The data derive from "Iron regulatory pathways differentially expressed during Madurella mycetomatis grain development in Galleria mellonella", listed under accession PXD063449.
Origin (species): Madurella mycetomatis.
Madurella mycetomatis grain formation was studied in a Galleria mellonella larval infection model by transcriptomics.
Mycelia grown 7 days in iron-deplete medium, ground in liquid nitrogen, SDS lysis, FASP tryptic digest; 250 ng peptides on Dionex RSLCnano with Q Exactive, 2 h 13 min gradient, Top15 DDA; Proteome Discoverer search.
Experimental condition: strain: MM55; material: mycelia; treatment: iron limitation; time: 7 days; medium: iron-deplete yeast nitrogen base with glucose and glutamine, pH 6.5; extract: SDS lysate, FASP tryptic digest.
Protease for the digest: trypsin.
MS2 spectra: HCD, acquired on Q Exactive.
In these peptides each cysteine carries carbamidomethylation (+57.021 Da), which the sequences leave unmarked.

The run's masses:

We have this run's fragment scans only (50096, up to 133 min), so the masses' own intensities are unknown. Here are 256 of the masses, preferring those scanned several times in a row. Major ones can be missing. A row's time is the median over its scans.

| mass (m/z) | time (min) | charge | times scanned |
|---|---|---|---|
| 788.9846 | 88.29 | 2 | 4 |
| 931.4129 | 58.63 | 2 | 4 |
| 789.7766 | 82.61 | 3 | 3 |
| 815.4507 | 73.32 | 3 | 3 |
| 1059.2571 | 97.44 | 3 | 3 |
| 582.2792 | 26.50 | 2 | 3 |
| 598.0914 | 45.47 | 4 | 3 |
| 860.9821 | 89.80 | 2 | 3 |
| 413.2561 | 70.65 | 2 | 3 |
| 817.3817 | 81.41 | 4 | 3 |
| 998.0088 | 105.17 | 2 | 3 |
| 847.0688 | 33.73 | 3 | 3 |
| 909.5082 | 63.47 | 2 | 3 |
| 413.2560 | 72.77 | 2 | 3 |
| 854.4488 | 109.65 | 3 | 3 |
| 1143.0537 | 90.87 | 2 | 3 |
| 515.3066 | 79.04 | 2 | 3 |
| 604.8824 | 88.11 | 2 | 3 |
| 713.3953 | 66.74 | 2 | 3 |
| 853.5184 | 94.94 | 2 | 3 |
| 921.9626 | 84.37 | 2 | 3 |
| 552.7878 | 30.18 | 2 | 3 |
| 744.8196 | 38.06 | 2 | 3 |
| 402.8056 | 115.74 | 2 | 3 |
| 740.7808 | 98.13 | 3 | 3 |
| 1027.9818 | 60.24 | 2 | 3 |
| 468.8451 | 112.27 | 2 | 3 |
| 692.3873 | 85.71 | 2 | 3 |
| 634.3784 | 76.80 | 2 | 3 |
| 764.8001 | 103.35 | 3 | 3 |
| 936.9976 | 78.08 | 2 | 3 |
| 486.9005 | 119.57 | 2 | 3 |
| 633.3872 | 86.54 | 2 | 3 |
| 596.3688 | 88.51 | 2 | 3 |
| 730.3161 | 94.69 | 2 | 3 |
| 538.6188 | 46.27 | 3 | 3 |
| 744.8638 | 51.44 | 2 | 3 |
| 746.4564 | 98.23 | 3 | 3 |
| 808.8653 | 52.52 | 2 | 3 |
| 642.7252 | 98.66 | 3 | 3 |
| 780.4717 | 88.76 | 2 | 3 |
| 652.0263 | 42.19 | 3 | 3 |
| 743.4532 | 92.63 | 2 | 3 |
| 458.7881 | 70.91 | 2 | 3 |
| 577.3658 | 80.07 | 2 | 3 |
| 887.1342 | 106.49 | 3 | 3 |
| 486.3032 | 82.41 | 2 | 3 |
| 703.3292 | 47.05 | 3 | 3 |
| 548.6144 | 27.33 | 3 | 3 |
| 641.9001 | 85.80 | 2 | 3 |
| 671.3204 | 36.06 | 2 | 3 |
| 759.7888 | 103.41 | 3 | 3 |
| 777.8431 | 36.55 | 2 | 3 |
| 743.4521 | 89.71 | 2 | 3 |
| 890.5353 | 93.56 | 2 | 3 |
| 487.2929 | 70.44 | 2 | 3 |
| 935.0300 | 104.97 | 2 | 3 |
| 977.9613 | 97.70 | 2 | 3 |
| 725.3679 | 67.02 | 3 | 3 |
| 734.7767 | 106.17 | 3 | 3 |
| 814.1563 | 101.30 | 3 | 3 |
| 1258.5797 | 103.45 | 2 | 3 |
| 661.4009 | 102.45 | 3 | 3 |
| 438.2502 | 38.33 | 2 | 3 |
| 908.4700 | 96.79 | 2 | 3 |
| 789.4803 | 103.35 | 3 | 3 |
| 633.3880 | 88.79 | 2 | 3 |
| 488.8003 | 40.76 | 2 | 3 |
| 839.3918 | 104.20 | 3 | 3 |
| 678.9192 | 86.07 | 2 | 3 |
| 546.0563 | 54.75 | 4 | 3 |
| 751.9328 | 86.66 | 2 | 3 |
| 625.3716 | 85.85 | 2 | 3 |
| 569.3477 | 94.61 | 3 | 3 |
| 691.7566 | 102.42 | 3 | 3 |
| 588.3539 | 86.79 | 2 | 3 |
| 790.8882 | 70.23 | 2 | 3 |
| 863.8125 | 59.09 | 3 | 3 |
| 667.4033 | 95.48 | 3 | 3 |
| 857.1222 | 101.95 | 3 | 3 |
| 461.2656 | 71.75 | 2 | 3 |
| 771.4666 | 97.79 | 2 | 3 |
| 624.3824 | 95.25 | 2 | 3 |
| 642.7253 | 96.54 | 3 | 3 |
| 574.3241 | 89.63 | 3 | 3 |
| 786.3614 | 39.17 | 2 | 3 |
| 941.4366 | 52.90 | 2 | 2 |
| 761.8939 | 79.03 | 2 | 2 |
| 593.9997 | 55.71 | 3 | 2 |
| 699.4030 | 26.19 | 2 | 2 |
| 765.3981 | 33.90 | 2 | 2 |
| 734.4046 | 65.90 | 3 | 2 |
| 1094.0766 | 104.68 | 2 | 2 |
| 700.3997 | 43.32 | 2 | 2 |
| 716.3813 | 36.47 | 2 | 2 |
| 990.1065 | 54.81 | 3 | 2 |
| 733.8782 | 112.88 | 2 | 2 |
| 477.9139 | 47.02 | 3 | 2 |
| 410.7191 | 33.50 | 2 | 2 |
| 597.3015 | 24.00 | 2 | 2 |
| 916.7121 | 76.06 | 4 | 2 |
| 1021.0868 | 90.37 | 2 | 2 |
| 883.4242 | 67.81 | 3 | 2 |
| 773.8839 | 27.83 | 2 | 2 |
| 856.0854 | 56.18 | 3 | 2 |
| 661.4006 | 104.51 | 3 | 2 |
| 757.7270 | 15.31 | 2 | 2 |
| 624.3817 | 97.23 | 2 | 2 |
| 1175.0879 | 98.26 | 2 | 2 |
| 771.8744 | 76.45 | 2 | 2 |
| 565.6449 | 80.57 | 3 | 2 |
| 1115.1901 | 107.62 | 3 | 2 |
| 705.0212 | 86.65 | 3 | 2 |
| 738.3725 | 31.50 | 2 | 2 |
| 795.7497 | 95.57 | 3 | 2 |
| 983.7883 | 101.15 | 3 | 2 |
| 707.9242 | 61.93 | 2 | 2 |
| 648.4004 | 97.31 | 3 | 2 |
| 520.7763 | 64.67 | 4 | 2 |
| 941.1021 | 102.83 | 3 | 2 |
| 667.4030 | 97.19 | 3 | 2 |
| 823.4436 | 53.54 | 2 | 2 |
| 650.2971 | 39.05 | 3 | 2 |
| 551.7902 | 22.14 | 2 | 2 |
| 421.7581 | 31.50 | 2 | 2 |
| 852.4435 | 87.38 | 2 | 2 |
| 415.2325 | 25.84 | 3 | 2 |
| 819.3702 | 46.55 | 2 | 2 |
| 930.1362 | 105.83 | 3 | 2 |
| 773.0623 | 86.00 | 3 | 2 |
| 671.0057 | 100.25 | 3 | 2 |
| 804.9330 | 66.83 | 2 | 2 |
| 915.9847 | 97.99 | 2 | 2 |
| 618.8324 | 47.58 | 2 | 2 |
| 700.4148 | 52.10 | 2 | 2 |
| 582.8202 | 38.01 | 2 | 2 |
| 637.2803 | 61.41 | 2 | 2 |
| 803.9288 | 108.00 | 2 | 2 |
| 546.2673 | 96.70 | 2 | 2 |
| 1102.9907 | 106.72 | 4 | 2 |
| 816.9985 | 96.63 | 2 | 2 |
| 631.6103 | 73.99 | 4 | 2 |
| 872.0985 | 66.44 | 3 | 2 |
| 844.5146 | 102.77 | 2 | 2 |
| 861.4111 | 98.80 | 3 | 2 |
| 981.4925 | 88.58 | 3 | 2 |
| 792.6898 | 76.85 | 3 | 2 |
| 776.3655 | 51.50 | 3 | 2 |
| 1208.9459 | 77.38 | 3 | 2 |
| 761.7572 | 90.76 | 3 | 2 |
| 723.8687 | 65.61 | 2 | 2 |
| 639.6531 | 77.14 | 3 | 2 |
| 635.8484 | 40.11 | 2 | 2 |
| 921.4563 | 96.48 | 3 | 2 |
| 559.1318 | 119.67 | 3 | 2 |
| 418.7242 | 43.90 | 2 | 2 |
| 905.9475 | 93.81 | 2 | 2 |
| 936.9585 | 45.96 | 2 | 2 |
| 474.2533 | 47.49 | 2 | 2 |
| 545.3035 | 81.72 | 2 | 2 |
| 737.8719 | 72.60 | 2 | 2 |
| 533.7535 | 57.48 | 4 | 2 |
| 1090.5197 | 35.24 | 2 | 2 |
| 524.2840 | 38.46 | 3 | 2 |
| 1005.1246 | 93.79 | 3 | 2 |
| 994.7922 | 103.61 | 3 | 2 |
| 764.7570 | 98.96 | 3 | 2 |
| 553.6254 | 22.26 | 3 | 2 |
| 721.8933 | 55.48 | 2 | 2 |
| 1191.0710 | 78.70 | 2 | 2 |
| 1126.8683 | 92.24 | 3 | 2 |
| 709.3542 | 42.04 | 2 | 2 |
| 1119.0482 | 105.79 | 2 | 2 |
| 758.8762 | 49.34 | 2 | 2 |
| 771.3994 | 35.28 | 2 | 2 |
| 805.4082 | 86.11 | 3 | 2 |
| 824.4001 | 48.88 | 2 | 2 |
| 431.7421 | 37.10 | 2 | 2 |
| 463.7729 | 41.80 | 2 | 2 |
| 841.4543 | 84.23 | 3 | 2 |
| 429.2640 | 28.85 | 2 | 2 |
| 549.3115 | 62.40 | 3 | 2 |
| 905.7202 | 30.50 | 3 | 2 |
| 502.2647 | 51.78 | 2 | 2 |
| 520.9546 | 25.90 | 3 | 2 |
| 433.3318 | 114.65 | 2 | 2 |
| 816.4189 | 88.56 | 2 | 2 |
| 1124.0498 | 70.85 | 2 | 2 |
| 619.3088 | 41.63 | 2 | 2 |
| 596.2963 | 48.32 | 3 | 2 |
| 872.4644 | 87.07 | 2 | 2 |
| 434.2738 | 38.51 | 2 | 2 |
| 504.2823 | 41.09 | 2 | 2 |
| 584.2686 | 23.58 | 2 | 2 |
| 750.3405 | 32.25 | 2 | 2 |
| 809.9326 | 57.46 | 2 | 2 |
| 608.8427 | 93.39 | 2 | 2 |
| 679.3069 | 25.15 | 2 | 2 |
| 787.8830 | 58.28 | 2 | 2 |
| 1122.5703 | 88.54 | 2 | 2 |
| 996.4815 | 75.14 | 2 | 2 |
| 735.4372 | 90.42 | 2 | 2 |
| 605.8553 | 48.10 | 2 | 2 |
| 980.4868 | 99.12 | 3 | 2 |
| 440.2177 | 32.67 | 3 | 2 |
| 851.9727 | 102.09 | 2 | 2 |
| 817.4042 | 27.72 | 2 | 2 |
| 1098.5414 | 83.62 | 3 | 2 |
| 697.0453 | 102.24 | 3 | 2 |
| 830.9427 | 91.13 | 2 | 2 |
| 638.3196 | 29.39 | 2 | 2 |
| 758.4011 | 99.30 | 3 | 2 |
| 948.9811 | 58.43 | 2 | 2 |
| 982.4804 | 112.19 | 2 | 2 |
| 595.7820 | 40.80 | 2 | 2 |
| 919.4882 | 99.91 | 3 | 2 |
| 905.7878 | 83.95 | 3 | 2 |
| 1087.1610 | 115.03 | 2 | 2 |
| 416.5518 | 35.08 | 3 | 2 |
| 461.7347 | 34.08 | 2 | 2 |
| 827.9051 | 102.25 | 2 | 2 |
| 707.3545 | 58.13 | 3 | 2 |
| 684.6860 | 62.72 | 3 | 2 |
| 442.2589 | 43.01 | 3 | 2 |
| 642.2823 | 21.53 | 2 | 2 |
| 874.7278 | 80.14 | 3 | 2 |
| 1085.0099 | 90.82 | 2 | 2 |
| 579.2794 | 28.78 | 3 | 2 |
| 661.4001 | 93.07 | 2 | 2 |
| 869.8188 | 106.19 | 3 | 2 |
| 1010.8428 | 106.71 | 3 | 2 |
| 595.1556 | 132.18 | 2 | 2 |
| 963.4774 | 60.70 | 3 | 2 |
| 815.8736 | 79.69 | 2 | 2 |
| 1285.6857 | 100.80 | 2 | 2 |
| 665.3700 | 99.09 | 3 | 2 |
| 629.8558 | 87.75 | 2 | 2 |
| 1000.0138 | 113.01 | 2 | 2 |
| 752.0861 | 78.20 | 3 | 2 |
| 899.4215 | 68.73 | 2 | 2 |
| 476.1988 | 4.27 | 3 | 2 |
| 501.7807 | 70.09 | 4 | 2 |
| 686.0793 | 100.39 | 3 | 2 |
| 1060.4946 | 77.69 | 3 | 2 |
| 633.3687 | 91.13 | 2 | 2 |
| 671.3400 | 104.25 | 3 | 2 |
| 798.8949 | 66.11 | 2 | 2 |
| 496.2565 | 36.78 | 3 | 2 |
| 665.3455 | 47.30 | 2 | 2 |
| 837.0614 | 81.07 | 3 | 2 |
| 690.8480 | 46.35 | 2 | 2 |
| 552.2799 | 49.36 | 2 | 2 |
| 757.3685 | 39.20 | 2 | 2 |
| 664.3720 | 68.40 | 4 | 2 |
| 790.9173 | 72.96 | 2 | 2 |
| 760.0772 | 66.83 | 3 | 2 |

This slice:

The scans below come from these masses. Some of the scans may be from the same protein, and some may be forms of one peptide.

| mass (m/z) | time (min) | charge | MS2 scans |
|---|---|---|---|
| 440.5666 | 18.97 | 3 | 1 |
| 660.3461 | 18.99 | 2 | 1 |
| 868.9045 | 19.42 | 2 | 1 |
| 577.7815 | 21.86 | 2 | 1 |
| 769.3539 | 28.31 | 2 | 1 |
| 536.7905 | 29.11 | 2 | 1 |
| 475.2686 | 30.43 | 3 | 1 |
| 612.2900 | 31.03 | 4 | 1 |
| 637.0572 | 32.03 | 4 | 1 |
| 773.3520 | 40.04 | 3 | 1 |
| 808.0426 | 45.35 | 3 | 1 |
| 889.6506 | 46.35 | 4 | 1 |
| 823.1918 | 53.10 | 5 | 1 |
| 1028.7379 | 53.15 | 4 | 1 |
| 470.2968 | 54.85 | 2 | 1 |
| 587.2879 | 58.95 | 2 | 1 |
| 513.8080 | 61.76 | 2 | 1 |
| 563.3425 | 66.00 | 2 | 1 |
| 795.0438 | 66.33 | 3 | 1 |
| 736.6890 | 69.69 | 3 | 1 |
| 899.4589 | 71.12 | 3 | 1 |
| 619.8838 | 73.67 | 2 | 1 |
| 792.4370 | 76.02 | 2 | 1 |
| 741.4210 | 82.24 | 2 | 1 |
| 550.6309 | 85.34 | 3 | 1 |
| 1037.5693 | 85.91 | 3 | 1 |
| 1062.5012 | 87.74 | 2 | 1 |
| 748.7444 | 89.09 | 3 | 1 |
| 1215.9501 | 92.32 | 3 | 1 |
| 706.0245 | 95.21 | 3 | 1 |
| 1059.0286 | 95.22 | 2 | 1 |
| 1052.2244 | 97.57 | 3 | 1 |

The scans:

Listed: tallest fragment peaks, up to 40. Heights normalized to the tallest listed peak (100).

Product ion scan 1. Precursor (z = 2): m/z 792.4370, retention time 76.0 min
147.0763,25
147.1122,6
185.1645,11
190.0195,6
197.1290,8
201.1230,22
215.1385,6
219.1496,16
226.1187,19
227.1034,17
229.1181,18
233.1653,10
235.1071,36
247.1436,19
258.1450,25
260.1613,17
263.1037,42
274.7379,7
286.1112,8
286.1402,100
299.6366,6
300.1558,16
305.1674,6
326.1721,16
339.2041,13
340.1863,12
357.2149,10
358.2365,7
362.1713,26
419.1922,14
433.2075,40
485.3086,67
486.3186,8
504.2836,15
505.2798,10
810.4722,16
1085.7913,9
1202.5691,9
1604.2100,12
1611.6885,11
Sequences that fit:
1. DFVIEAVPEVPQLK, probability 0.70
2. something unlisted, probability 0.30
Protein: 3-hydroxybutyryl-CoA dehydrogenase (MMYC01_208543, A0A175W2U3), if the peptide is right
Assignments:
147.1122 y(1)+
235.1071 a(2)+
263.1037 b(2)+
300.1558 int EAV
326.1721 int VPE
339.2041 int PQL
362.1713 b(3)+
485.3086 y(4)+
810.4722 y(7)+

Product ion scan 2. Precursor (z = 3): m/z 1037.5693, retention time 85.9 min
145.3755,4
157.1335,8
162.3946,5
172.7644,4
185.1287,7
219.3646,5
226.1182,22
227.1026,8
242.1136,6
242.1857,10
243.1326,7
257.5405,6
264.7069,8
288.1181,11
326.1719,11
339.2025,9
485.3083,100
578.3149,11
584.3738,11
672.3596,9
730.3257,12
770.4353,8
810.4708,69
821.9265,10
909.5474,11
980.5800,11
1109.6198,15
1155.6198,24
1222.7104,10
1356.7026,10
Sequences that fit:
1. ALLKPSTSIEDLSTADFVIEAVPEVPQLK, probability 0.90
Protein: 3-hydroxybutyryl-CoA dehydrogenase (MMYC01_208543, A0A175W2U3)
Assignments:
157.1335 a(2)+
185.1287 b(2)+
226.1182 int PQ
227.1026 int PE
242.1857 y(2)-H2O+
243.1326 int IE
288.1181 int TAD
326.1719 int VPE
339.2025 int PQL
485.3083 y(4)+
578.3149 b(11)++
584.3738 y(5)+
810.4708 y(7)+
821.9265 b(16)++
909.5474 y(8)+
980.5800 y(9)+
1109.6198 y(10)+
1155.6198 b(11)+
1222.7104 y(11)+

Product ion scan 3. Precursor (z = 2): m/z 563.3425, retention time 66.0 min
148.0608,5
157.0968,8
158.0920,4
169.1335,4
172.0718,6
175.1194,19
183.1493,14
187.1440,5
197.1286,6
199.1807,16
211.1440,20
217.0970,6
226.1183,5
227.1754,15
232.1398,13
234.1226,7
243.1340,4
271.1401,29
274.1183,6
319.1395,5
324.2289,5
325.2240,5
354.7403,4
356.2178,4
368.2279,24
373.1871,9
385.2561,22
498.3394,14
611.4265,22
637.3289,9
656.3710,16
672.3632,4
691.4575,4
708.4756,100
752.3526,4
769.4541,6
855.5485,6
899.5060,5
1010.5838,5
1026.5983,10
Sequences that fit:
1. VGNFPLLPLR, probability 0.99
Protein: Actin-related protein 2/3 complex subunit 3 (MMYC01_202433, A0A175W8S6)
Assignments:
157.0968 b(2)+
158.0920 y(1)-NH3+
172.0718 int GN
175.1194 y(1)+
183.1493 int PL-CO
199.1807 int LL-CO
211.1440 int PL
227.1754 int LL
271.1401 b(3)+
319.1395 int GNF
324.2289 int PLL
354.7403 y(6)++
368.2279 y(3)-NH3+
385.2561 y(3)+
498.3394 y(4)+
611.4265 y(5)+
691.4575 y(6)-NH3+
708.4756 y(6)+
855.5485 y(7)+
1026.5983 y(9)+

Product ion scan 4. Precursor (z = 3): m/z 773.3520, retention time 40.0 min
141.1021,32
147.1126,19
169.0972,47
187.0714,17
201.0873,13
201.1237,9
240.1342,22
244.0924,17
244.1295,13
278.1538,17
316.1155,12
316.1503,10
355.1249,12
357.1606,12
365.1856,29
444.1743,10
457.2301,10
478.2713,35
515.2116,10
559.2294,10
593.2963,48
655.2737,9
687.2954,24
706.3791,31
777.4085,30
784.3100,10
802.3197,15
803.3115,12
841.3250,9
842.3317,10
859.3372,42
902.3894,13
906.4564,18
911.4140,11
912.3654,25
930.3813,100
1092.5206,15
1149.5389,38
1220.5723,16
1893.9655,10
Sequences that fit:
1. KDDAEGADGAPAAGGEEAIDLSMK, probability 0.99
Protein: Eukaryotic translation initiation factor 2 subunit beta (MMYC01_200593, A0A175WH25)
Assignments:
141.1021 int AP-CO
147.1126 y(1)+
169.0972 int AP
187.0714 int DA
201.0873 int AE
201.1237 int LS
240.1342 int APA
244.0924 int GAD
244.1295 b(2)+
278.1538 y(2)+
316.1155 int DAE
316.1503 int DLS
365.1856 y(3)+
478.2713 y(4)+
559.2294 b(5)+
593.2963 y(5)+
687.2954 b(7)+
706.3791 y(6)+
777.4085 y(7)+
784.3100 b(8)-H2O+
802.3197 b(8)+
841.3250 b(9)-H2O+
842.3317 b(9)-NH3+
859.3372 b(9)+
902.3894 a(10)+
906.4564 y(8)+
912.3654 b(10)-H2O+
930.3813 b(10)+
1092.5206 y(10)+
1149.5389 y(11)+
1220.5723 y(12)+

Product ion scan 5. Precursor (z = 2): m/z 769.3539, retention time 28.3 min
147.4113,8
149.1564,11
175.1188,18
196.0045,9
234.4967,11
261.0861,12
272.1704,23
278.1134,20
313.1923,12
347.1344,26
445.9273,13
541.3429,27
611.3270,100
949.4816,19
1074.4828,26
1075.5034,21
Sequences that fit:
1. YNSVFNSDPNQPR, probability 0.90
Protein: Actin-related protein 2/3 complex subunit 3 (MMYC01_202433, A0A175W8S6)
Assignments:
175.1188 y(1)+
261.0861 b(2)-NH3+
272.1704 y(2)+
278.1134 b(2)+
347.1344 b(3)-H2O+
611.3270 y(5)+
1074.4828 y(9)+

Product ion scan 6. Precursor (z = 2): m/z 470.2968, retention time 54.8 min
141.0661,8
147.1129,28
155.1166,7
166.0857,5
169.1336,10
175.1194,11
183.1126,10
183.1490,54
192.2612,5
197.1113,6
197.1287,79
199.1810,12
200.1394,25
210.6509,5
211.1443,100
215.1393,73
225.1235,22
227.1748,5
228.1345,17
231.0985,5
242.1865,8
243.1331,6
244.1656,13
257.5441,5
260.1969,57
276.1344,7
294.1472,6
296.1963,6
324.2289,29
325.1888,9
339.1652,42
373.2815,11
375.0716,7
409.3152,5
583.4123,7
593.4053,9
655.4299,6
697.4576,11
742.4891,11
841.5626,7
Sequences that fit:
1. ELNIPLIK, probability 0.85
2. something unlisted, probability 0.15
Protein: Phenol 2-monooxygenase (MMYC01_202200, A0A175WD79)
Assignments:
147.1129 y(1)+
215.1393 a(2)+
225.1235 b(2)-H2O+
242.1865 y(2)-H2O+
243.1331 b(2)+
260.1969 y(2)+
324.2289 int IPL
325.1888 int NIP
339.1652 b(3)-H2O+
373.2815 y(3)+
583.4123 y(5)+
697.4576 y(6)+

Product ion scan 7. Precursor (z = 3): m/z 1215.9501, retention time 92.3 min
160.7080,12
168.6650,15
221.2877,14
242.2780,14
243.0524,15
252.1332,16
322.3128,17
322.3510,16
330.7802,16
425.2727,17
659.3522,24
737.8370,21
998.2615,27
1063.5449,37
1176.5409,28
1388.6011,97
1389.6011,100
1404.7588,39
Sequences that fit:
1. AGELGAHIVSGAVIEPTAINELIPDWLSEENENR via the M+2 peak, probability 0.60
2. something unlisted, probability 0.40
Protein: Electron transfer flavoprotein-ubiquinone oxidoreductase (MMYC01_209544, A0A175VTY9), if the peptide is right
Assignments:
1063.5449 b(12)+
1176.5409 y(9)+
1388.6011 y(11)+
1389.6011 y(11)+ M+1
1404.7588 b(15)+

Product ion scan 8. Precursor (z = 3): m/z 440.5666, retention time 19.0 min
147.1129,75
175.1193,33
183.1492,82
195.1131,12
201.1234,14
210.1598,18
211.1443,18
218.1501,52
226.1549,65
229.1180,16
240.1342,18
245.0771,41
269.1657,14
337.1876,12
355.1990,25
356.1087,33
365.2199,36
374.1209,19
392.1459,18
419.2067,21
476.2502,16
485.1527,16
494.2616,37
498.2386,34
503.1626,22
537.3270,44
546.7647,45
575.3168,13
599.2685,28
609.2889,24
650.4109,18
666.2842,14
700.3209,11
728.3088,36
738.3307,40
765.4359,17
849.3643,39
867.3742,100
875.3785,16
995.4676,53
Sequences that fit:
1. KVPKEEDEFAK, probability 0.99
Protein: Eukaryotic translation initiation factor 2 subunit beta (MMYC01_200593, A0A175WH25)
Assignments:
147.1129 y(1)+
201.1234 y(2)-NH3+
210.1598 b(2)-H2O+
211.1443 b(2)-NH3+
218.1501 y(2)+
226.1549 int PK
245.0771 int ED
337.1876 int PKE-H2O
355.1990 int PKE
356.1087 int EED-H2O
365.2199 y(3)+
374.1209 int EED
392.1459 int DEF
476.2502 y(4)-H2O+
494.2616 y(4)+
498.2386 y(8)++
503.1626 int EEDE
546.7647 y(9)++
599.2685 int PKEED
609.2889 y(5)+
728.3088 int PKEEDE
738.3307 y(6)+
849.3643 y(7)-H2O+
867.3742 y(7)+
995.4676 y(8)+

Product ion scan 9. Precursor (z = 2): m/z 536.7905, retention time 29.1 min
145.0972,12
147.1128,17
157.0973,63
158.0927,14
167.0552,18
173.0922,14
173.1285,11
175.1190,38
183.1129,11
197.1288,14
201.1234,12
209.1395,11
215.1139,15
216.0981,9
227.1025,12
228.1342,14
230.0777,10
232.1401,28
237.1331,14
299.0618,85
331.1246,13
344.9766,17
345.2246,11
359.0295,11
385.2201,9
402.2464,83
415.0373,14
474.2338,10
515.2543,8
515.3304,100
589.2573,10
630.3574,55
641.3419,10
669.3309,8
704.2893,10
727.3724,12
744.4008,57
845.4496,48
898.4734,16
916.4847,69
Sequences that fit:
1. GVATNDLGIGR, probability 0.99
Protein: Electron transfer flavoprotein-ubiquinone oxidoreductase (MMYC01_209544, A0A175VTY9)
Assignments:
145.0972 int AT-CO
157.0973 b(2)+
158.0927 y(1)-NH3+
173.0922 int AT
175.1190 y(1)+
215.1139 y(2)-NH3+
216.0981 int TN
228.1342 b(3)+
230.0777 int ND
232.1401 y(2)+
331.1246 int TND
345.2246 y(3)+
385.2201 y(4)-NH3+
402.2464 y(4)+
515.3304 y(5)+
630.3574 y(6)+
727.3724 y(7)-NH3+
744.4008 y(7)+
845.4496 y(8)+
916.4847 y(9)+

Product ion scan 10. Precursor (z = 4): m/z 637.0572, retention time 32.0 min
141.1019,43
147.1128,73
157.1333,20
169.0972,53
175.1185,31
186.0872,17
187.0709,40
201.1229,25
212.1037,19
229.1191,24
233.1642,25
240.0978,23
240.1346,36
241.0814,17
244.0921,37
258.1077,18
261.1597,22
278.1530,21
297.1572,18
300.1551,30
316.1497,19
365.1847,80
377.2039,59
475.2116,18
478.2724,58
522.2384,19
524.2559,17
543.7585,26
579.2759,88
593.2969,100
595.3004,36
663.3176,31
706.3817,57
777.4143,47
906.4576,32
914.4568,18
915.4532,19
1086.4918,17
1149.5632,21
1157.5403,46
Against scan 4, this peptide measures about 227.17 Da heavier. The peaks in common include that scan's y(1)+, y(2)+, y(3)+, y(4)+, y(5)+, y(6)+, y(7)+ and y(8)+. Shifted by that mass: scan 4's b(7)+ to 914.4568 (b(9)+ here), b(9)+ to 1086.4918 (b(11)+ here), b(10)+ to 1157.5403 (b(12)+ here).
Sequences that fit:
1. VKKDDAEGADGAPAAGGEEAIDLSMK, probability 0.99
Protein: Eukaryotic translation initiation factor 2 subunit beta (MMYC01_200593, A0A175WH25)
Assignments:
141.1019 int AP-CO
147.1128 y(1)+
169.0972 int AP
186.0872 int AGG
187.0709 int DA
201.1229 int LS
229.1191 int ID
240.0978 int AEG-H2O
240.1346 int APA
244.0921 int GAD
258.1077 int AEG
278.1530 y(2)+
297.1572 y(5)++
300.1551 int AID
316.1497 int DLS
365.1847 y(3)+
478.2724 y(4)+
543.7585 b(11)++
579.2759 b(12)++
593.2969 y(5)+
663.3176 b(14)++
706.3817 y(6)+
777.4143 y(7)+
906.4576 y(8)+
914.4568 b(9)+
915.4532 b(9)+ M+1
1086.4918 b(11)+
1157.5403 b(12)+

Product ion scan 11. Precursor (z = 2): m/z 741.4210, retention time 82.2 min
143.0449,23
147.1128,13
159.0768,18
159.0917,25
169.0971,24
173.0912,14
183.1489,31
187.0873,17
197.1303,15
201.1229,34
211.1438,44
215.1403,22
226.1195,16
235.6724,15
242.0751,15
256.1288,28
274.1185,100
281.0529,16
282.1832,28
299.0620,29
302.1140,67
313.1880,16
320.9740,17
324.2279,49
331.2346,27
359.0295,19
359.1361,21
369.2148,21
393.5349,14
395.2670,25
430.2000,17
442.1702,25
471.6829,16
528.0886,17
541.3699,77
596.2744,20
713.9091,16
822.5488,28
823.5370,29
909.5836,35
Sequences that fit: not identified

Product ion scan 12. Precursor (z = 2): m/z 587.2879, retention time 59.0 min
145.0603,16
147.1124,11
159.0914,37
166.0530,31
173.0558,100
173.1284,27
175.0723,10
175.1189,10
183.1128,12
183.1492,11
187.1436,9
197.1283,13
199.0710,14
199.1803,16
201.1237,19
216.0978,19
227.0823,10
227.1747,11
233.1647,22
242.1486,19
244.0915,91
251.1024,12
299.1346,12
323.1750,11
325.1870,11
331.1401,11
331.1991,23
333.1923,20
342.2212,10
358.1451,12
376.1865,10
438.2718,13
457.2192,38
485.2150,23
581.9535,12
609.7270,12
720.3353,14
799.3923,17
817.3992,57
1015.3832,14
Sequences that fit:
1. DGAIPGSGWWK, probability 0.99
Protein: Choline transport protein (MMYC01_209282, A0A175VUA2)
Assignments:
145.0603 a(2)+
147.1124 y(1)+
159.0914 Imm-W
173.0558 b(2)+
216.0978 a(3)+
242.1486 int GAI
244.0915 b(3)+
299.1346 int PGSG
331.1401 int SGW
333.1923 y(2)+
485.2150 int PGSGW
720.3353 y(6)+
799.3923 y(7)-H2O+
817.3992 y(7)+

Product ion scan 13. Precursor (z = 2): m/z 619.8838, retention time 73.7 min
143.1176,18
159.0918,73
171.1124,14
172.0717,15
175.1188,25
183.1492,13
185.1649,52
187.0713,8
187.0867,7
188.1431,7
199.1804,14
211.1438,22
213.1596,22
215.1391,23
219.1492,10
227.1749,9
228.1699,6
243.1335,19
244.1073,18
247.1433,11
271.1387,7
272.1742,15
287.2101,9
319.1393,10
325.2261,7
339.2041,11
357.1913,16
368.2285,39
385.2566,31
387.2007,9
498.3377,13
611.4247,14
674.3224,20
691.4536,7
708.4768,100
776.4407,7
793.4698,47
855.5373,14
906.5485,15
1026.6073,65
Against scan 3, this peptide measures about 113.08 Da heavier. The peaks in common include that scan's y(1)+, y(3)+, y(4)+, y(5)+, y(6)+, y(7)+ and y(9)+.
Sequences that fit:
1. LVGNFPLLPLR, probability 0.99
Protein: Actin-related protein 2/3 complex subunit 3 (MMYC01_202433, A0A175W8S6)
Assignments:
172.0717 int GN
175.1188 y(1)+
183.1492 int PL-CO
185.1649 a(2)+
199.1804 int LL-CO
211.1438 int PL
213.1596 b(2)+
227.1749 int LL
271.1387 int VGN
319.1393 int GNF
368.2285 y(3)-NH3+
385.2566 y(3)+
498.3377 y(4)+
611.4247 y(5)+
691.4536 y(6)-NH3+
708.4768 y(6)+
855.5373 y(7)+
1026.6073 y(9)+

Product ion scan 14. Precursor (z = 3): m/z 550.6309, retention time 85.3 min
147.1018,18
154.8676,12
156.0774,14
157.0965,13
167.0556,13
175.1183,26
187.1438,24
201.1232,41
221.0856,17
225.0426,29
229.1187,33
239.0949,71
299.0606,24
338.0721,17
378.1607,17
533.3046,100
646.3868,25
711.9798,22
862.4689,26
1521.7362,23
Sequences that fit:
1. MIRKSQEMLSITGR, probability 0.85
2. something unlisted, probability 0.15
Protein: Uncharacterized protein (MMYC01_203906, A0A175WCR8)
Assignments:
175.1183 y(1)+
201.1232 b(3)++
533.3046 y(5)+
646.3868 y(6)+

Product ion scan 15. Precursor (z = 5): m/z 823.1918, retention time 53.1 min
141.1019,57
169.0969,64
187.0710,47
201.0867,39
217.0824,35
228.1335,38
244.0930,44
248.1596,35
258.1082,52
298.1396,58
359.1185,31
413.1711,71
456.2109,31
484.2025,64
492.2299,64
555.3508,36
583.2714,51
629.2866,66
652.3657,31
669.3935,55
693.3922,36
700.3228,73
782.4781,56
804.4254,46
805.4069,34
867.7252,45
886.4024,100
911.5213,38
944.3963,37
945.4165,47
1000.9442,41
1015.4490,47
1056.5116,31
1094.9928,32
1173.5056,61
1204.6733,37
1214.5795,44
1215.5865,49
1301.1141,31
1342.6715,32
Sequences that fit:
1. KLEALNIEGGEGAEVPAEDAVQEGDMDKGTGIWAHDETK via the M+2 peak, probability 0.85
2. something unlisted, probability 0.15
Protein: Eukaryotic translation initiation factor 2 subunit beta (MMYC01_200593, A0A175WH25)
Assignments:
141.1019 int PA-CO
169.0969 int PA
187.0710 int EG
201.0867 int EA
228.1335 int LN
244.0930 int EGG
248.1596 y(2)+
258.1082 int QE
298.1396 int PAE
484.2025 int PAEDA
492.2299 y(4)+
555.3508 b(5)+
583.2714 int PAEDAV
629.2866 y(5)+
652.3657 b(6)-NH3+
669.3935 b(6)+
700.3228 y(6)+
782.4781 b(7)+
804.4254 b(16)++
886.4024 y(7)+
911.5213 b(8)+
945.4165 y(17)++
1000.9442 y(18)-NH3++
1056.5116 y(9)+
1214.5795 y(11)+
1215.5865 y(11)+ M+1
1342.6715 y(12)+

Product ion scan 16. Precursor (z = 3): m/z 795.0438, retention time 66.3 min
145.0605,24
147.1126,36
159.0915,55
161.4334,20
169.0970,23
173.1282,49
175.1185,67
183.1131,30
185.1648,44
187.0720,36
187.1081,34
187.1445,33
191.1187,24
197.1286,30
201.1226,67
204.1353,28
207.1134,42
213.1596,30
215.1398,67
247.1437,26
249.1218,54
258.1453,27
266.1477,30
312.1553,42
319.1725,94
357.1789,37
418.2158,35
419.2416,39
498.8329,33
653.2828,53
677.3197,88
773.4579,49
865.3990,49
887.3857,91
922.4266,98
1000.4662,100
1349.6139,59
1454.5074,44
Sequences that fit:
1. ADEHVTAYLFAELGTSGSVDGSR via the M+1 peak, probability 0.90
Protein: Eukaryotic translation initiation factor 2 subunit beta (MMYC01_200593, A0A175WH25)
Assignments:
175.1185 y(1)+
187.0720 b(2)+
319.1725 y(3)+
653.2828 b(6)+
677.3197 y(7)+
865.3990 y(9)+
887.3857 b(8)+
922.4266 y(10)+
1000.4662 b(9)+

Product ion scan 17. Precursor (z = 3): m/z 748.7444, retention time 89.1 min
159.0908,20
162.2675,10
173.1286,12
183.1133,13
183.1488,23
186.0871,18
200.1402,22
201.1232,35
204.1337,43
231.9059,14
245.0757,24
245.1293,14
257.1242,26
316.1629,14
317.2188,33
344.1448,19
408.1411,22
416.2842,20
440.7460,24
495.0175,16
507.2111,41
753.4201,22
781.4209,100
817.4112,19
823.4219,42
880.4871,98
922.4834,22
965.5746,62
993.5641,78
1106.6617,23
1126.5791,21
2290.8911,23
Sequences that fit:
1. LTRPSPEVIISEVYDEVIGK, probability 0.90
Protein: Phenol 2-monooxygenase (MMYC01_202200, A0A175WD79)
Assignments:
173.1286 int IS-CO
183.1133 int IS-H2O
201.1232 int IS
204.1337 y(2)+
245.0757 int DE
317.2188 y(3)+
344.1448 int DEV
408.1411 int YDE
416.2842 y(4)+
440.7460 b(8)++
507.2111 int EVYD
753.4201 a(7)+
781.4209 b(7)+
823.4219 y(7)+
880.4871 b(8)+
922.4834 y(8)+
965.5746 a(9)+
993.5641 b(9)+
1106.6617 b(10)+

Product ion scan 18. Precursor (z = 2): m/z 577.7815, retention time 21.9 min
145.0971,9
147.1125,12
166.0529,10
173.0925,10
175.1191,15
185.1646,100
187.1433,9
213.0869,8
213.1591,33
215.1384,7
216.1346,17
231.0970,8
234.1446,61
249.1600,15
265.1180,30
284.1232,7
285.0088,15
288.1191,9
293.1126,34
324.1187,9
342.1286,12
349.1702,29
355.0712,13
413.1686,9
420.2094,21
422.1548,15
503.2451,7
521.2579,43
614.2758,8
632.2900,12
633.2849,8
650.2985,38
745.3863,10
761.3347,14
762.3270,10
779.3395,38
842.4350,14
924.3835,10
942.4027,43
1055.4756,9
Sequences that fit:
1. VLYEETADSK, probability 0.99
Protein: 3-hydroxybutyryl-CoA dehydrogenase (MMYC01_208543, A0A175W2U3)
Assignments:
145.0971 int TA-CO
147.1125 y(1)+
173.0925 int TA
185.1646 a(2)+
213.0869 int ET-H2O
213.1591 b(2)+
216.1346 y(2)-H2O+
231.0970 int ET
234.1446 y(2)+
265.1180 int YE-CO
288.1191 int TAD
293.1126 int YE
349.1702 y(3)+
420.2094 y(4)+
422.1548 int YEE
503.2451 y(5)-H2O+
521.2579 y(5)+
632.2900 y(6)-H2O+
650.2985 y(6)+
761.3347 y(7)-H2O+
779.3395 y(7)+
942.4027 y(8)+

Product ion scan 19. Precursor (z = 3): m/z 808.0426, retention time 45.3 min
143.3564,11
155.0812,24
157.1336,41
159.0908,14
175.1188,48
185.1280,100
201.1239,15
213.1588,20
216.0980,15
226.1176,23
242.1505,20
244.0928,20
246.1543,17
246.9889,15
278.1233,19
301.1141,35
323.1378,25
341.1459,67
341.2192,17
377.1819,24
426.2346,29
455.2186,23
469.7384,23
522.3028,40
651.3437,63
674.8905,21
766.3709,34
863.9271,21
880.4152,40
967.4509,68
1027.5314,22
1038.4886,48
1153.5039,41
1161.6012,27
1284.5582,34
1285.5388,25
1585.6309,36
Sequences that fit:
1. LAAPGADLKADDMDASNDEYLAR, probability 0.99
Protein: Phenol 2-monooxygenase (MMYC01_202200, A0A175WD79)
Assignments:
155.0812 int PG
157.1336 a(2)+
175.1188 y(1)+
185.1280 b(2)+
226.1176 int APG
244.0928 int GAD
246.1543 y(2)+
341.1459 int PGAD
522.3028 y(4)+
651.3437 y(5)+
766.3709 y(6)+
880.4152 y(7)+
967.4509 y(8)+
1038.4886 y(9)+
1153.5039 y(10)+
1284.5582 y(11)+
1585.6309 y(14)+

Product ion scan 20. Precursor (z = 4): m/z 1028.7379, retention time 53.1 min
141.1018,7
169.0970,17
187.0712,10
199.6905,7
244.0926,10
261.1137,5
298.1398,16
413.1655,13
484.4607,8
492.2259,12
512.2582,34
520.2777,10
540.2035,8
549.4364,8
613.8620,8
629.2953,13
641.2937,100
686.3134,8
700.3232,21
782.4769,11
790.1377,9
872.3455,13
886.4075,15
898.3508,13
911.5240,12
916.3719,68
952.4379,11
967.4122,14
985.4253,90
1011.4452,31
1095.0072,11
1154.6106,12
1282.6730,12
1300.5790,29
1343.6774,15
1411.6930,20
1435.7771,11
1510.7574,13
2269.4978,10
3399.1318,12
Sequences that fit:
1. KLEALNIEGGEGAEVPAEDAVQEGDMDKGTGIWAHDETK via the M+2 peak, probability 0.90
Protein: Eukaryotic translation initiation factor 2 subunit beta (MMYC01_200593, A0A175WH25)
Assignments:
244.0926 int EGG
298.1398 int PAE
413.1655 int PAED
492.2259 y(4)+
629.2953 y(5)+
700.3232 y(6)+
782.4769 b(7)+
886.4075 y(7)+
911.5240 b(8)+
1154.6106 b(11)+
1282.6730 b(13)+
1300.5790 y(24)++
1411.6930 b(14)+
1510.7574 b(15)+

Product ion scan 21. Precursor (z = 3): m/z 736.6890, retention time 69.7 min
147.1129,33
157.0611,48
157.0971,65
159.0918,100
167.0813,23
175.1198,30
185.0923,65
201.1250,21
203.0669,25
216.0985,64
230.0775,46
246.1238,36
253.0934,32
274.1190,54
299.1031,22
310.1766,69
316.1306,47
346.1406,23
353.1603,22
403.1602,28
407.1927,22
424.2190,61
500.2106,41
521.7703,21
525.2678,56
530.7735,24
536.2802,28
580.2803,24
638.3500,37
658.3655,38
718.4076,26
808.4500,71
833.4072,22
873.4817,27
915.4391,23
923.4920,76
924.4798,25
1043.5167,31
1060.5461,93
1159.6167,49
Sequences that fit: unidentified

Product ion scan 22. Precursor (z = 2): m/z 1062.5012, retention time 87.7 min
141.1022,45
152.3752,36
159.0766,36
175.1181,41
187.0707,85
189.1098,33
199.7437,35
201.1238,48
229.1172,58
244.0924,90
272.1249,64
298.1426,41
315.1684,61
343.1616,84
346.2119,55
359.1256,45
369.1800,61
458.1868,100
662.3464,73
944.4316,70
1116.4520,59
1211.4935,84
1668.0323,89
Sequences that fit: unassigned

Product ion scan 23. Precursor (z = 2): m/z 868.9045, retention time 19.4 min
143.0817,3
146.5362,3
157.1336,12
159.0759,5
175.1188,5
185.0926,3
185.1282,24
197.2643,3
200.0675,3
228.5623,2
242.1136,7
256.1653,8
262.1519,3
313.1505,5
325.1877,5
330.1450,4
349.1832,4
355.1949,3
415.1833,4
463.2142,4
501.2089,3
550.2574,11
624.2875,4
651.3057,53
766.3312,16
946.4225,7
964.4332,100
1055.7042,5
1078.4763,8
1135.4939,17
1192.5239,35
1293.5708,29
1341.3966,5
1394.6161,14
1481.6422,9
Sequences that fit:
1. IAASTTGGNPTDTSNSSR, probability 0.99
Protein: 3-hydroxybutyryl-CoA dehydrogenase (MMYC01_208543, A0A175W2U3)
Assignments:
143.0817 int AA
157.1336 a(2)+
159.0759 int AS
175.1188 y(1)+
185.1282 b(2)+
256.1653 b(3)+
262.1519 y(2)+
313.1505 int NPT
325.1877 b(4)-H2O+
349.1832 y(3)+
415.1833 int PTDT
550.2574 y(5)+
651.3057 y(6)+
766.3312 y(7)+
946.4225 y(9)-H2O+
964.4332 y(9)+
1078.4763 y(10)+
1135.4939 y(11)+
1192.5239 y(12)+
1293.5708 y(13)+
1394.6161 y(14)+
1481.6422 y(15)+

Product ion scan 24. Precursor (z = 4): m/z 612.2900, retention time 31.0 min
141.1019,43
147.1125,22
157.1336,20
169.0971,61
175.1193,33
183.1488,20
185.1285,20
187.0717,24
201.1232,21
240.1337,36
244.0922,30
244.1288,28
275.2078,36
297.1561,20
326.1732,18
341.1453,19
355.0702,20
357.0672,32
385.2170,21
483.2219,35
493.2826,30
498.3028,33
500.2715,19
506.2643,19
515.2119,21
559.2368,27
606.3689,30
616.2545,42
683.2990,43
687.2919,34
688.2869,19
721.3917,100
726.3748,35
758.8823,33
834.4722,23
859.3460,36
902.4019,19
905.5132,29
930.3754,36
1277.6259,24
Against scan 4, this peptide measures about 128.10 Da heavier. Recurring here: that scan's b(2)+, b(5)+, b(7)+, b(9)+, b(10)+ and y(1)+. Moved by the same mass: scan 4's y(3)+ to 493.2826 (y(4)+ here), y(4)+ to 606.3689 (y(5)+ here), y(5)+ to 721.3917 (y(6)+ here), y(6)+ to 834.4722 (y(7)+ here), y(7)+ to 905.5132 (y(8)+ here).
Sequences that fit:
1. KDDAEGADGAPAAGGEEAIDLSMKK, probability 0.99
Protein: Eukaryotic translation initiation factor 2 subunit beta (MMYC01_200593, A0A175WH25)
Assignments:
141.1019 int AP-CO
147.1125 y(1)+
157.1336 int AI-CO
169.0971 int AP
185.1285 int AI
187.0717 int DA
201.1232 int LS
240.1337 int APA
244.0922 int GAD
244.1288 b(2)+
275.2078 y(2)+
297.1561 int GAPA
341.1453 b(3)-H2O+
483.2219 int PAAGGE
493.2826 y(4)+
506.2643 y(15)+++
559.2368 b(5)+
606.3689 y(5)+
616.2545 b(6)+
687.2919 b(7)+
721.3917 y(6)+
758.8823 y(15)++
834.4722 y(7)+
859.3460 b(9)+
905.5132 y(8)+
930.3754 b(10)+
1277.6259 y(12)+

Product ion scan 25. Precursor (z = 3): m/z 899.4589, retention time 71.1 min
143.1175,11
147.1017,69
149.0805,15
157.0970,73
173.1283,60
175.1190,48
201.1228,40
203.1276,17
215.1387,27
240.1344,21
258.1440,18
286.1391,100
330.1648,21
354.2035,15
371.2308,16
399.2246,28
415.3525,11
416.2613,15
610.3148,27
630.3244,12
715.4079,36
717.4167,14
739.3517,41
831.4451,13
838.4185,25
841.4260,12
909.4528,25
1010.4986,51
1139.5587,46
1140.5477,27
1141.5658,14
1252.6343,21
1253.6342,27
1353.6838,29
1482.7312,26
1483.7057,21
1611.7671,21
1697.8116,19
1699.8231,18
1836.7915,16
Sequences that fit:
1. GVEIISGLQTSQETLETAVEFCKR via the M+1 peak, probability 0.99
Protein: 3-hydroxybutyryl-CoA dehydrogenase (MMYC01_208543, A0A175W2U3)
Assignments:
157.0970 b(2)+
173.1283 int IS-CO
175.1190 y(1)+
201.1228 int IS
215.1387 int TL
258.1440 a(3)+
286.1391 b(3)+
371.2308 a(4)+
399.2246 b(4)+
610.3148 y(4)+
739.3517 y(5)+
838.4185 y(6)+
909.4528 y(7)+
1010.4986 y(8)+
1139.5587 y(9)+
1140.5477 y(20)-NH3++
1252.6343 y(10)+
1253.6342 y(10)+ M+1
1353.6838 y(11)+
1482.7312 y(12)+
1697.8116 y(14)+

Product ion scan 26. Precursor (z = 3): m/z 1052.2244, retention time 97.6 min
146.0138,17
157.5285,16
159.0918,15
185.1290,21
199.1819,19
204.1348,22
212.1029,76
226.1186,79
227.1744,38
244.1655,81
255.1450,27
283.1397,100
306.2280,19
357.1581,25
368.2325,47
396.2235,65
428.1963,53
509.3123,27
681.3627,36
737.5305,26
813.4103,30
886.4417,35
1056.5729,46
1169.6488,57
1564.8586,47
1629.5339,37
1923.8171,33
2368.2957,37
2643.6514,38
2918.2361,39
Sequences that fit:
1. ALIEGGFQSIPQMAFPGGALIGDSAGLVNVPK, probability 0.60
2. something unlisted, probability 0.40
Protein: Electron transfer flavoprotein-ubiquinone oxidoreductase (MMYC01_209544, A0A175VTY9), if the peptide is right
Assignments:
185.1290 b(2)+
212.1029 int PGG
244.1655 y(2)+
283.1397 int PGGA
357.1581 int PQM
396.2235 int PGGAL
428.1963 int PQMA
886.4417 b(9)-NH3+
1056.5729 y(11)+
1169.6488 y(12)+
1564.8586 y(17)+

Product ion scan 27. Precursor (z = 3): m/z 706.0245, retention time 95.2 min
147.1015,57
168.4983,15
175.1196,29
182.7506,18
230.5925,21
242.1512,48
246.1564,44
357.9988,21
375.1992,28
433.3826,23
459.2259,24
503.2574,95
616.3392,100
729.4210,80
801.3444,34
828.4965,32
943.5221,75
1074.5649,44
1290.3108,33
Sequences that fit:
1. LQENLDSEIMDVLLQEAR, probability 0.99
Protein: Adenylate kinase isoenzyme 6 homolog (MMYC01_200717, A0A175WDD5)
Assignments:
175.1196 y(1)+
242.1512 b(2)+
246.1564 y(2)+
375.1992 y(3)+
459.2259 int IMDV
503.2574 y(4)+
616.3392 y(5)+
729.4210 y(6)+
828.4965 y(7)+
943.5221 y(8)+
1074.5649 y(9)+

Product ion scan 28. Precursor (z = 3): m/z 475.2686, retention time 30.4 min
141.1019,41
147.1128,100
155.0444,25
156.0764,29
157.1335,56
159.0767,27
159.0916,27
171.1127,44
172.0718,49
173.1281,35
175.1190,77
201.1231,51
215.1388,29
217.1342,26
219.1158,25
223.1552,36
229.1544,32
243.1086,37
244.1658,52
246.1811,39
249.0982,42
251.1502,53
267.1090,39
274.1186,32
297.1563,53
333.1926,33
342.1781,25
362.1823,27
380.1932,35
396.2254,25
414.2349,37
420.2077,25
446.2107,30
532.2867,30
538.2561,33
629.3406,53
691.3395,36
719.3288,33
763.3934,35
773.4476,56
Sequences that fit:
1. TGLEHISVNQVVK, probability 0.65
2. something unlisted, probability 0.35
Protein: Adenylate kinase isoenzyme 6 homolog (MMYC01_200717, A0A175WDD5), if the peptide is right
Assignments:
147.1128 y(1)+
159.0767 b(2)+
173.1281 y(3)++
229.1544 y(2)-NH3+
244.1658 a(3)+
246.1811 y(2)+
342.1781 int VNQ
362.1823 int LEH-H2O
380.1932 int LEH
414.2349 int ISVN
538.2561 b(5)+
773.4476 y(7)+

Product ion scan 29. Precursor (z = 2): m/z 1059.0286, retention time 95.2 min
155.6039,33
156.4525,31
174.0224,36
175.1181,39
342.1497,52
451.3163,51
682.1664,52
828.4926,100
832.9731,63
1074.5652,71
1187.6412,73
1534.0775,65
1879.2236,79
Sequences that fit:
1. LQEN[Deamidated]LDSEIMDVLLQEAR, probability 0.25
2. LQ[Deamidated]ENLDSEIMDVLLQEAR, probability 0.15
3. LQENLDSEIMDVLLQEAR via the M+1 peak, probability 0.15
4. something unlisted, probability 0.45
Either deamidation, or the instrument picked a heavier isotope.
Protein: Adenylate kinase isoenzyme 6 homolog (MMYC01_200717, A0A175WDD5), if the peptide is right
Assignments, taking the likeliest candidate:
175.1181 y(1)+
828.4926 y(7)+
1074.5652 y(9)+
1187.6412 y(10)+

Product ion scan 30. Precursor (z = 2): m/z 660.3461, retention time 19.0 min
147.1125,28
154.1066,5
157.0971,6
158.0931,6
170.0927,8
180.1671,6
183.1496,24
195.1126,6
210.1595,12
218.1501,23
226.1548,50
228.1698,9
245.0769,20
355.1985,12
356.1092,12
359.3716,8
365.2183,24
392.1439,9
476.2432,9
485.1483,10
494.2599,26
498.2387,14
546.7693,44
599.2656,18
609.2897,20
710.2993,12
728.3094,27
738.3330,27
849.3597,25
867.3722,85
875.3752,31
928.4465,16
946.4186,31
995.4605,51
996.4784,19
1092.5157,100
The same neutral mass as scan 8, at another charge and at about the same time. The peaks in common include that scan's y(3)+, y(4)+, y(5)+, y(6)+, y(7)+, y(8)+, y(8)++ and y(9)++.
Sequences that fit:
1. KVPKEEDEFAK, probability 0.99
Protein: Eukaryotic translation initiation factor 2 subunit beta (MMYC01_200593, A0A175WH25)
Assignments:
147.1125 y(1)+
210.1595 b(2)-H2O+
218.1501 y(2)+
226.1548 int PK
228.1698 b(2)+
245.0769 int ED
355.1985 int PKE
365.2183 y(3)+
392.1439 int DEF
476.2432 y(4)-H2O+
494.2599 y(4)+
498.2387 y(8)++
546.7693 y(9)++
599.2656 int PKEED
609.2897 y(5)+
728.3094 int PKEEDE
738.3330 y(6)+
849.3597 y(7)-H2O+
867.3722 y(7)+
995.4605 y(8)+
1092.5157 y(9)+

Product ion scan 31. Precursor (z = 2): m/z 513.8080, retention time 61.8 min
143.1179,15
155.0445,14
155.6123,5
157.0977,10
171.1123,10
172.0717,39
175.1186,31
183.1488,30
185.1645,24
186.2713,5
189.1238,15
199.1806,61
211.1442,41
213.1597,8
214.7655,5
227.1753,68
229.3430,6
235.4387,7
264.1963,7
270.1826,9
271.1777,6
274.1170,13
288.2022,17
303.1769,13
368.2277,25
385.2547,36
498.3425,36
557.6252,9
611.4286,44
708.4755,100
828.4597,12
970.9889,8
Against scan 3, this peptide measures about 99.07 Da lighter. Shared peaks include that scan's y(1)+, y(3)+, y(4)+, y(5)+ and y(6)+. Shifted by that mass: scan 3's b(3)+ to 172.0717 (b(2)+ here).
Sequences that fit:
1. GNFPLLPLR, probability 0.99
Protein: Actin-related protein 2/3 complex subunit 3 (MMYC01_202433, A0A175W8S6)
Assignments:
155.0445 b(2)-NH3+
172.0717 b(2)+
175.1186 y(1)+
183.1488 int PL-CO
199.1806 int LL-CO
211.1442 int PL
227.1753 int LL
271.1777 y(2)-NH3+
288.2022 y(2)+
368.2277 y(3)-NH3+
385.2547 y(3)+
498.3425 y(4)+
611.4286 y(5)+
708.4755 y(6)+

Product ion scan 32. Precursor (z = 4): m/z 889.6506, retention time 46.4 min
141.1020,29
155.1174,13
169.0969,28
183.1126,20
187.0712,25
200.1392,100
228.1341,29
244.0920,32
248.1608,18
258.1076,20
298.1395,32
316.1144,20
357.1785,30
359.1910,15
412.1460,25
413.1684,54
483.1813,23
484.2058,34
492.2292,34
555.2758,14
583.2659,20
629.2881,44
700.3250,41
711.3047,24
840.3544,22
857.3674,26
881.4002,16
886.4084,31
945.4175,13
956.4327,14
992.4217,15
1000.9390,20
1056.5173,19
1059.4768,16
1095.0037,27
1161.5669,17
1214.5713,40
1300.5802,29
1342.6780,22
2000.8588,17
Sequences that fit:
1. NIEGGEGAEVPAEDAVQEGDMDKGTGIWAHDETK, probability 0.90
Protein: Eukaryotic translation initiation factor 2 subunit beta (MMYC01_200593, A0A175WH25)
Assignments:
141.1020 int PA-CO
169.0969 int PA
187.0712 int EG
200.1392 a(2)+
228.1341 b(2)+
244.0920 int EGG
248.1608 y(2)+
258.1076 int QE
298.1395 int PAE
316.1144 int AED
357.1785 b(3)+
359.1910 y(3)-H2O+
413.1684 int PAED
483.1813 int HDET
484.2058 int PAEDA
492.2292 y(4)+
629.2881 y(5)+
700.3250 y(6)+
857.3674 b(9)+
886.4084 y(7)+
945.4175 y(17)++
956.4327 b(10)+
1000.9390 y(18)-NH3++
1056.5173 y(9)+
1214.5713 y(11)+
1300.5802 y(24)++
1342.6780 y(12)+
2000.8588 y(18)-NH3+

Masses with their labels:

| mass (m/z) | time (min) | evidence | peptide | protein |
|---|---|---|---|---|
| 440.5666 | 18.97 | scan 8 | KVPKEEDEFAK | Eukaryotic translation initiation factor 2 subunit beta (A0A175WH25) |
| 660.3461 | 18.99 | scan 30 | KVPKEEDEFAK | Eukaryotic translation initiation factor 2 subunit beta (A0A175WH25) |
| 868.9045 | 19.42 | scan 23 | IAASTTGGNPTDTSNSSR | 3-hydroxybutyryl-CoA dehydrogenase (A0A175W2U3) |
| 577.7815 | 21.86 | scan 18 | VLYEETADSK | 3-hydroxybutyryl-CoA dehydrogenase (A0A175W2U3) |
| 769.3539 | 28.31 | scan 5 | YNSVFNSDPNQPR | Actin-related protein 2/3 complex subunit 3 (A0A175W8S6) |
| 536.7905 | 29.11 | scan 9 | GVATNDLGIGR | Electron transfer flavoprotein-ubiquinone oxidoreductase (A0A175VTY9) |
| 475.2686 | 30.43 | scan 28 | TGLEHISVNQVVK (uncertain) | Adenylate kinase isoenzyme 6 homolog (A0A175WDD5), if the peptide is right |
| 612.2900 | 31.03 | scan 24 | KDDAEGADGAPAAGGEEAIDLSMKK | Eukaryotic translation initiation factor 2 subunit beta (A0A175WH25) |
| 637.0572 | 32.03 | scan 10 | VKKDDAEGADGAPAAGGEEAIDLSMK | Eukaryotic translation initiation factor 2 subunit beta (A0A175WH25) |
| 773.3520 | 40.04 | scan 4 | KDDAEGADGAPAAGGEEAIDLSMK | Eukaryotic translation initiation factor 2 subunit beta (A0A175WH25) |
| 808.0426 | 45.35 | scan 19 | LAAPGADLKADDMDASNDEYLAR | Phenol 2-monooxygenase (A0A175WD79) |
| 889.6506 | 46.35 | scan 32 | NIEGGEGAEVPAEDAVQEGDMDKGTGIWAHDETK | Eukaryotic translation initiation factor 2 subunit beta (A0A175WH25) |
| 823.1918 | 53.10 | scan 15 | KLEALNIEGGEGAEVPAEDAVQEGDMDKGTGIWAHDETK via the M+2 peak | Eukaryotic translation initiation factor 2 subunit beta (A0A175WH25) |
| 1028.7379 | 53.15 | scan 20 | KLEALNIEGGEGAEVPAEDAVQEGDMDKGTGIWAHDETK via the M+2 peak | Eukaryotic translation initiation factor 2 subunit beta (A0A175WH25) |
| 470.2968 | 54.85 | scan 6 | ELNIPLIK | Phenol 2-monooxygenase (A0A175WD79) |
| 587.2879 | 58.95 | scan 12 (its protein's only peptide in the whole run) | DGAIPGSGWWK | Choline transport protein (A0A175VUA2) (rests on one peptide) |
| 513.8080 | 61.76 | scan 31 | GNFPLLPLR | Actin-related protein 2/3 complex subunit 3 (A0A175W8S6) |
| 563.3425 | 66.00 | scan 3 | VGNFPLLPLR | Actin-related protein 2/3 complex subunit 3 (A0A175W8S6) |
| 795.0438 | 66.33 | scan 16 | ADEHVTAYLFAELGTSGSVDGSR via the M+1 peak | Eukaryotic translation initiation factor 2 subunit beta (A0A175WH25) |
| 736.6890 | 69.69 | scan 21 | unlabelled | - |
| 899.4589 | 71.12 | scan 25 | GVEIISGLQTSQETLETAVEFCKR via the M+1 peak | 3-hydroxybutyryl-CoA dehydrogenase (A0A175W2U3) |
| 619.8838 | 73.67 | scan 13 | LVGNFPLLPLR | Actin-related protein 2/3 complex subunit 3 (A0A175W8S6) |
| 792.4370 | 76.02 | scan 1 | DFVIEAVPEVPQLK (uncertain) | 3-hydroxybutyryl-CoA dehydrogenase (A0A175W2U3), if the peptide is right |
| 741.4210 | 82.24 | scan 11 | unlabelled | - |
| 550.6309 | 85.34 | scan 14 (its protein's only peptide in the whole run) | MIRKSQEMLSITGR | Uncharacterized protein (A0A175WCR8) (rests on one peptide) |
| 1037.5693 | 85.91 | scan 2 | ALLKPSTSIEDLSTADFVIEAVPEVPQLK | 3-hydroxybutyryl-CoA dehydrogenase (A0A175W2U3) |
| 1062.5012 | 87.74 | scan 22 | unlabelled | - |
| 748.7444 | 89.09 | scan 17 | LTRPSPEVIISEVYDEVIGK | Phenol 2-monooxygenase (A0A175WD79) |
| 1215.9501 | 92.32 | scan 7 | AGELGAHIVSGAVIEPTAINELIPDWLSEENENR via the M+2 peak (uncertain) | Electron transfer flavoprotein-ubiquinone oxidoreductase (A0A175VTY9), if the peptide is right |
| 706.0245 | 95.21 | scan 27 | LQENLDSEIMDVLLQEAR | Adenylate kinase isoenzyme 6 homolog (A0A175WDD5) |
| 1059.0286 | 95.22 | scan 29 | LQEN[Deamidated]LDSEIMDVLLQEAR (only a guess) | Adenylate kinase isoenzyme 6 homolog (A0A175WDD5), if the peptide is right |
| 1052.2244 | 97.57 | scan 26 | ALIEGGFQSIPQMAFPGGALIGDSAGLVNVPK (uncertain) | Electron transfer flavoprotein-ubiquinone oxidoreductase (A0A175VTY9), if the peptide is right |

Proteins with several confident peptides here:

- Scans 2, 18, 23 and 25: 4 peptides of 3-hydroxybutyryl-CoA dehydrogenase (MMYC01_208543, A0A175W2U3). These scans cover residues 98-126, 155-172, 187-210 and 283-292 of its 319 residues. Scan 1 may belong here too.
- Scans 3, 5, 13 and 31: 4 peptides of Actin-related protein 2/3 complex subunit 3 (MMYC01_202433, A0A175W8S6). These scans cover residues 5-28 of its 193 residues.
- Scans 4, 8, 10, 15, 16, 20, 24, 30 and 32: 7 peptides of Eukaryotic translation initiation factor 2 subunit beta (MMYC01_200593, A0A175WH25). These scans cover residues 99-125, 130-179 and 239-261 of its 338 residues.
- Scans 6, 17 and 19: 3 peptides of Phenol 2-monooxygenase (MMYC01_202200, A0A175WD79). These scans cover residues 149-168, 190-197 and 258-280 of its 593 residues.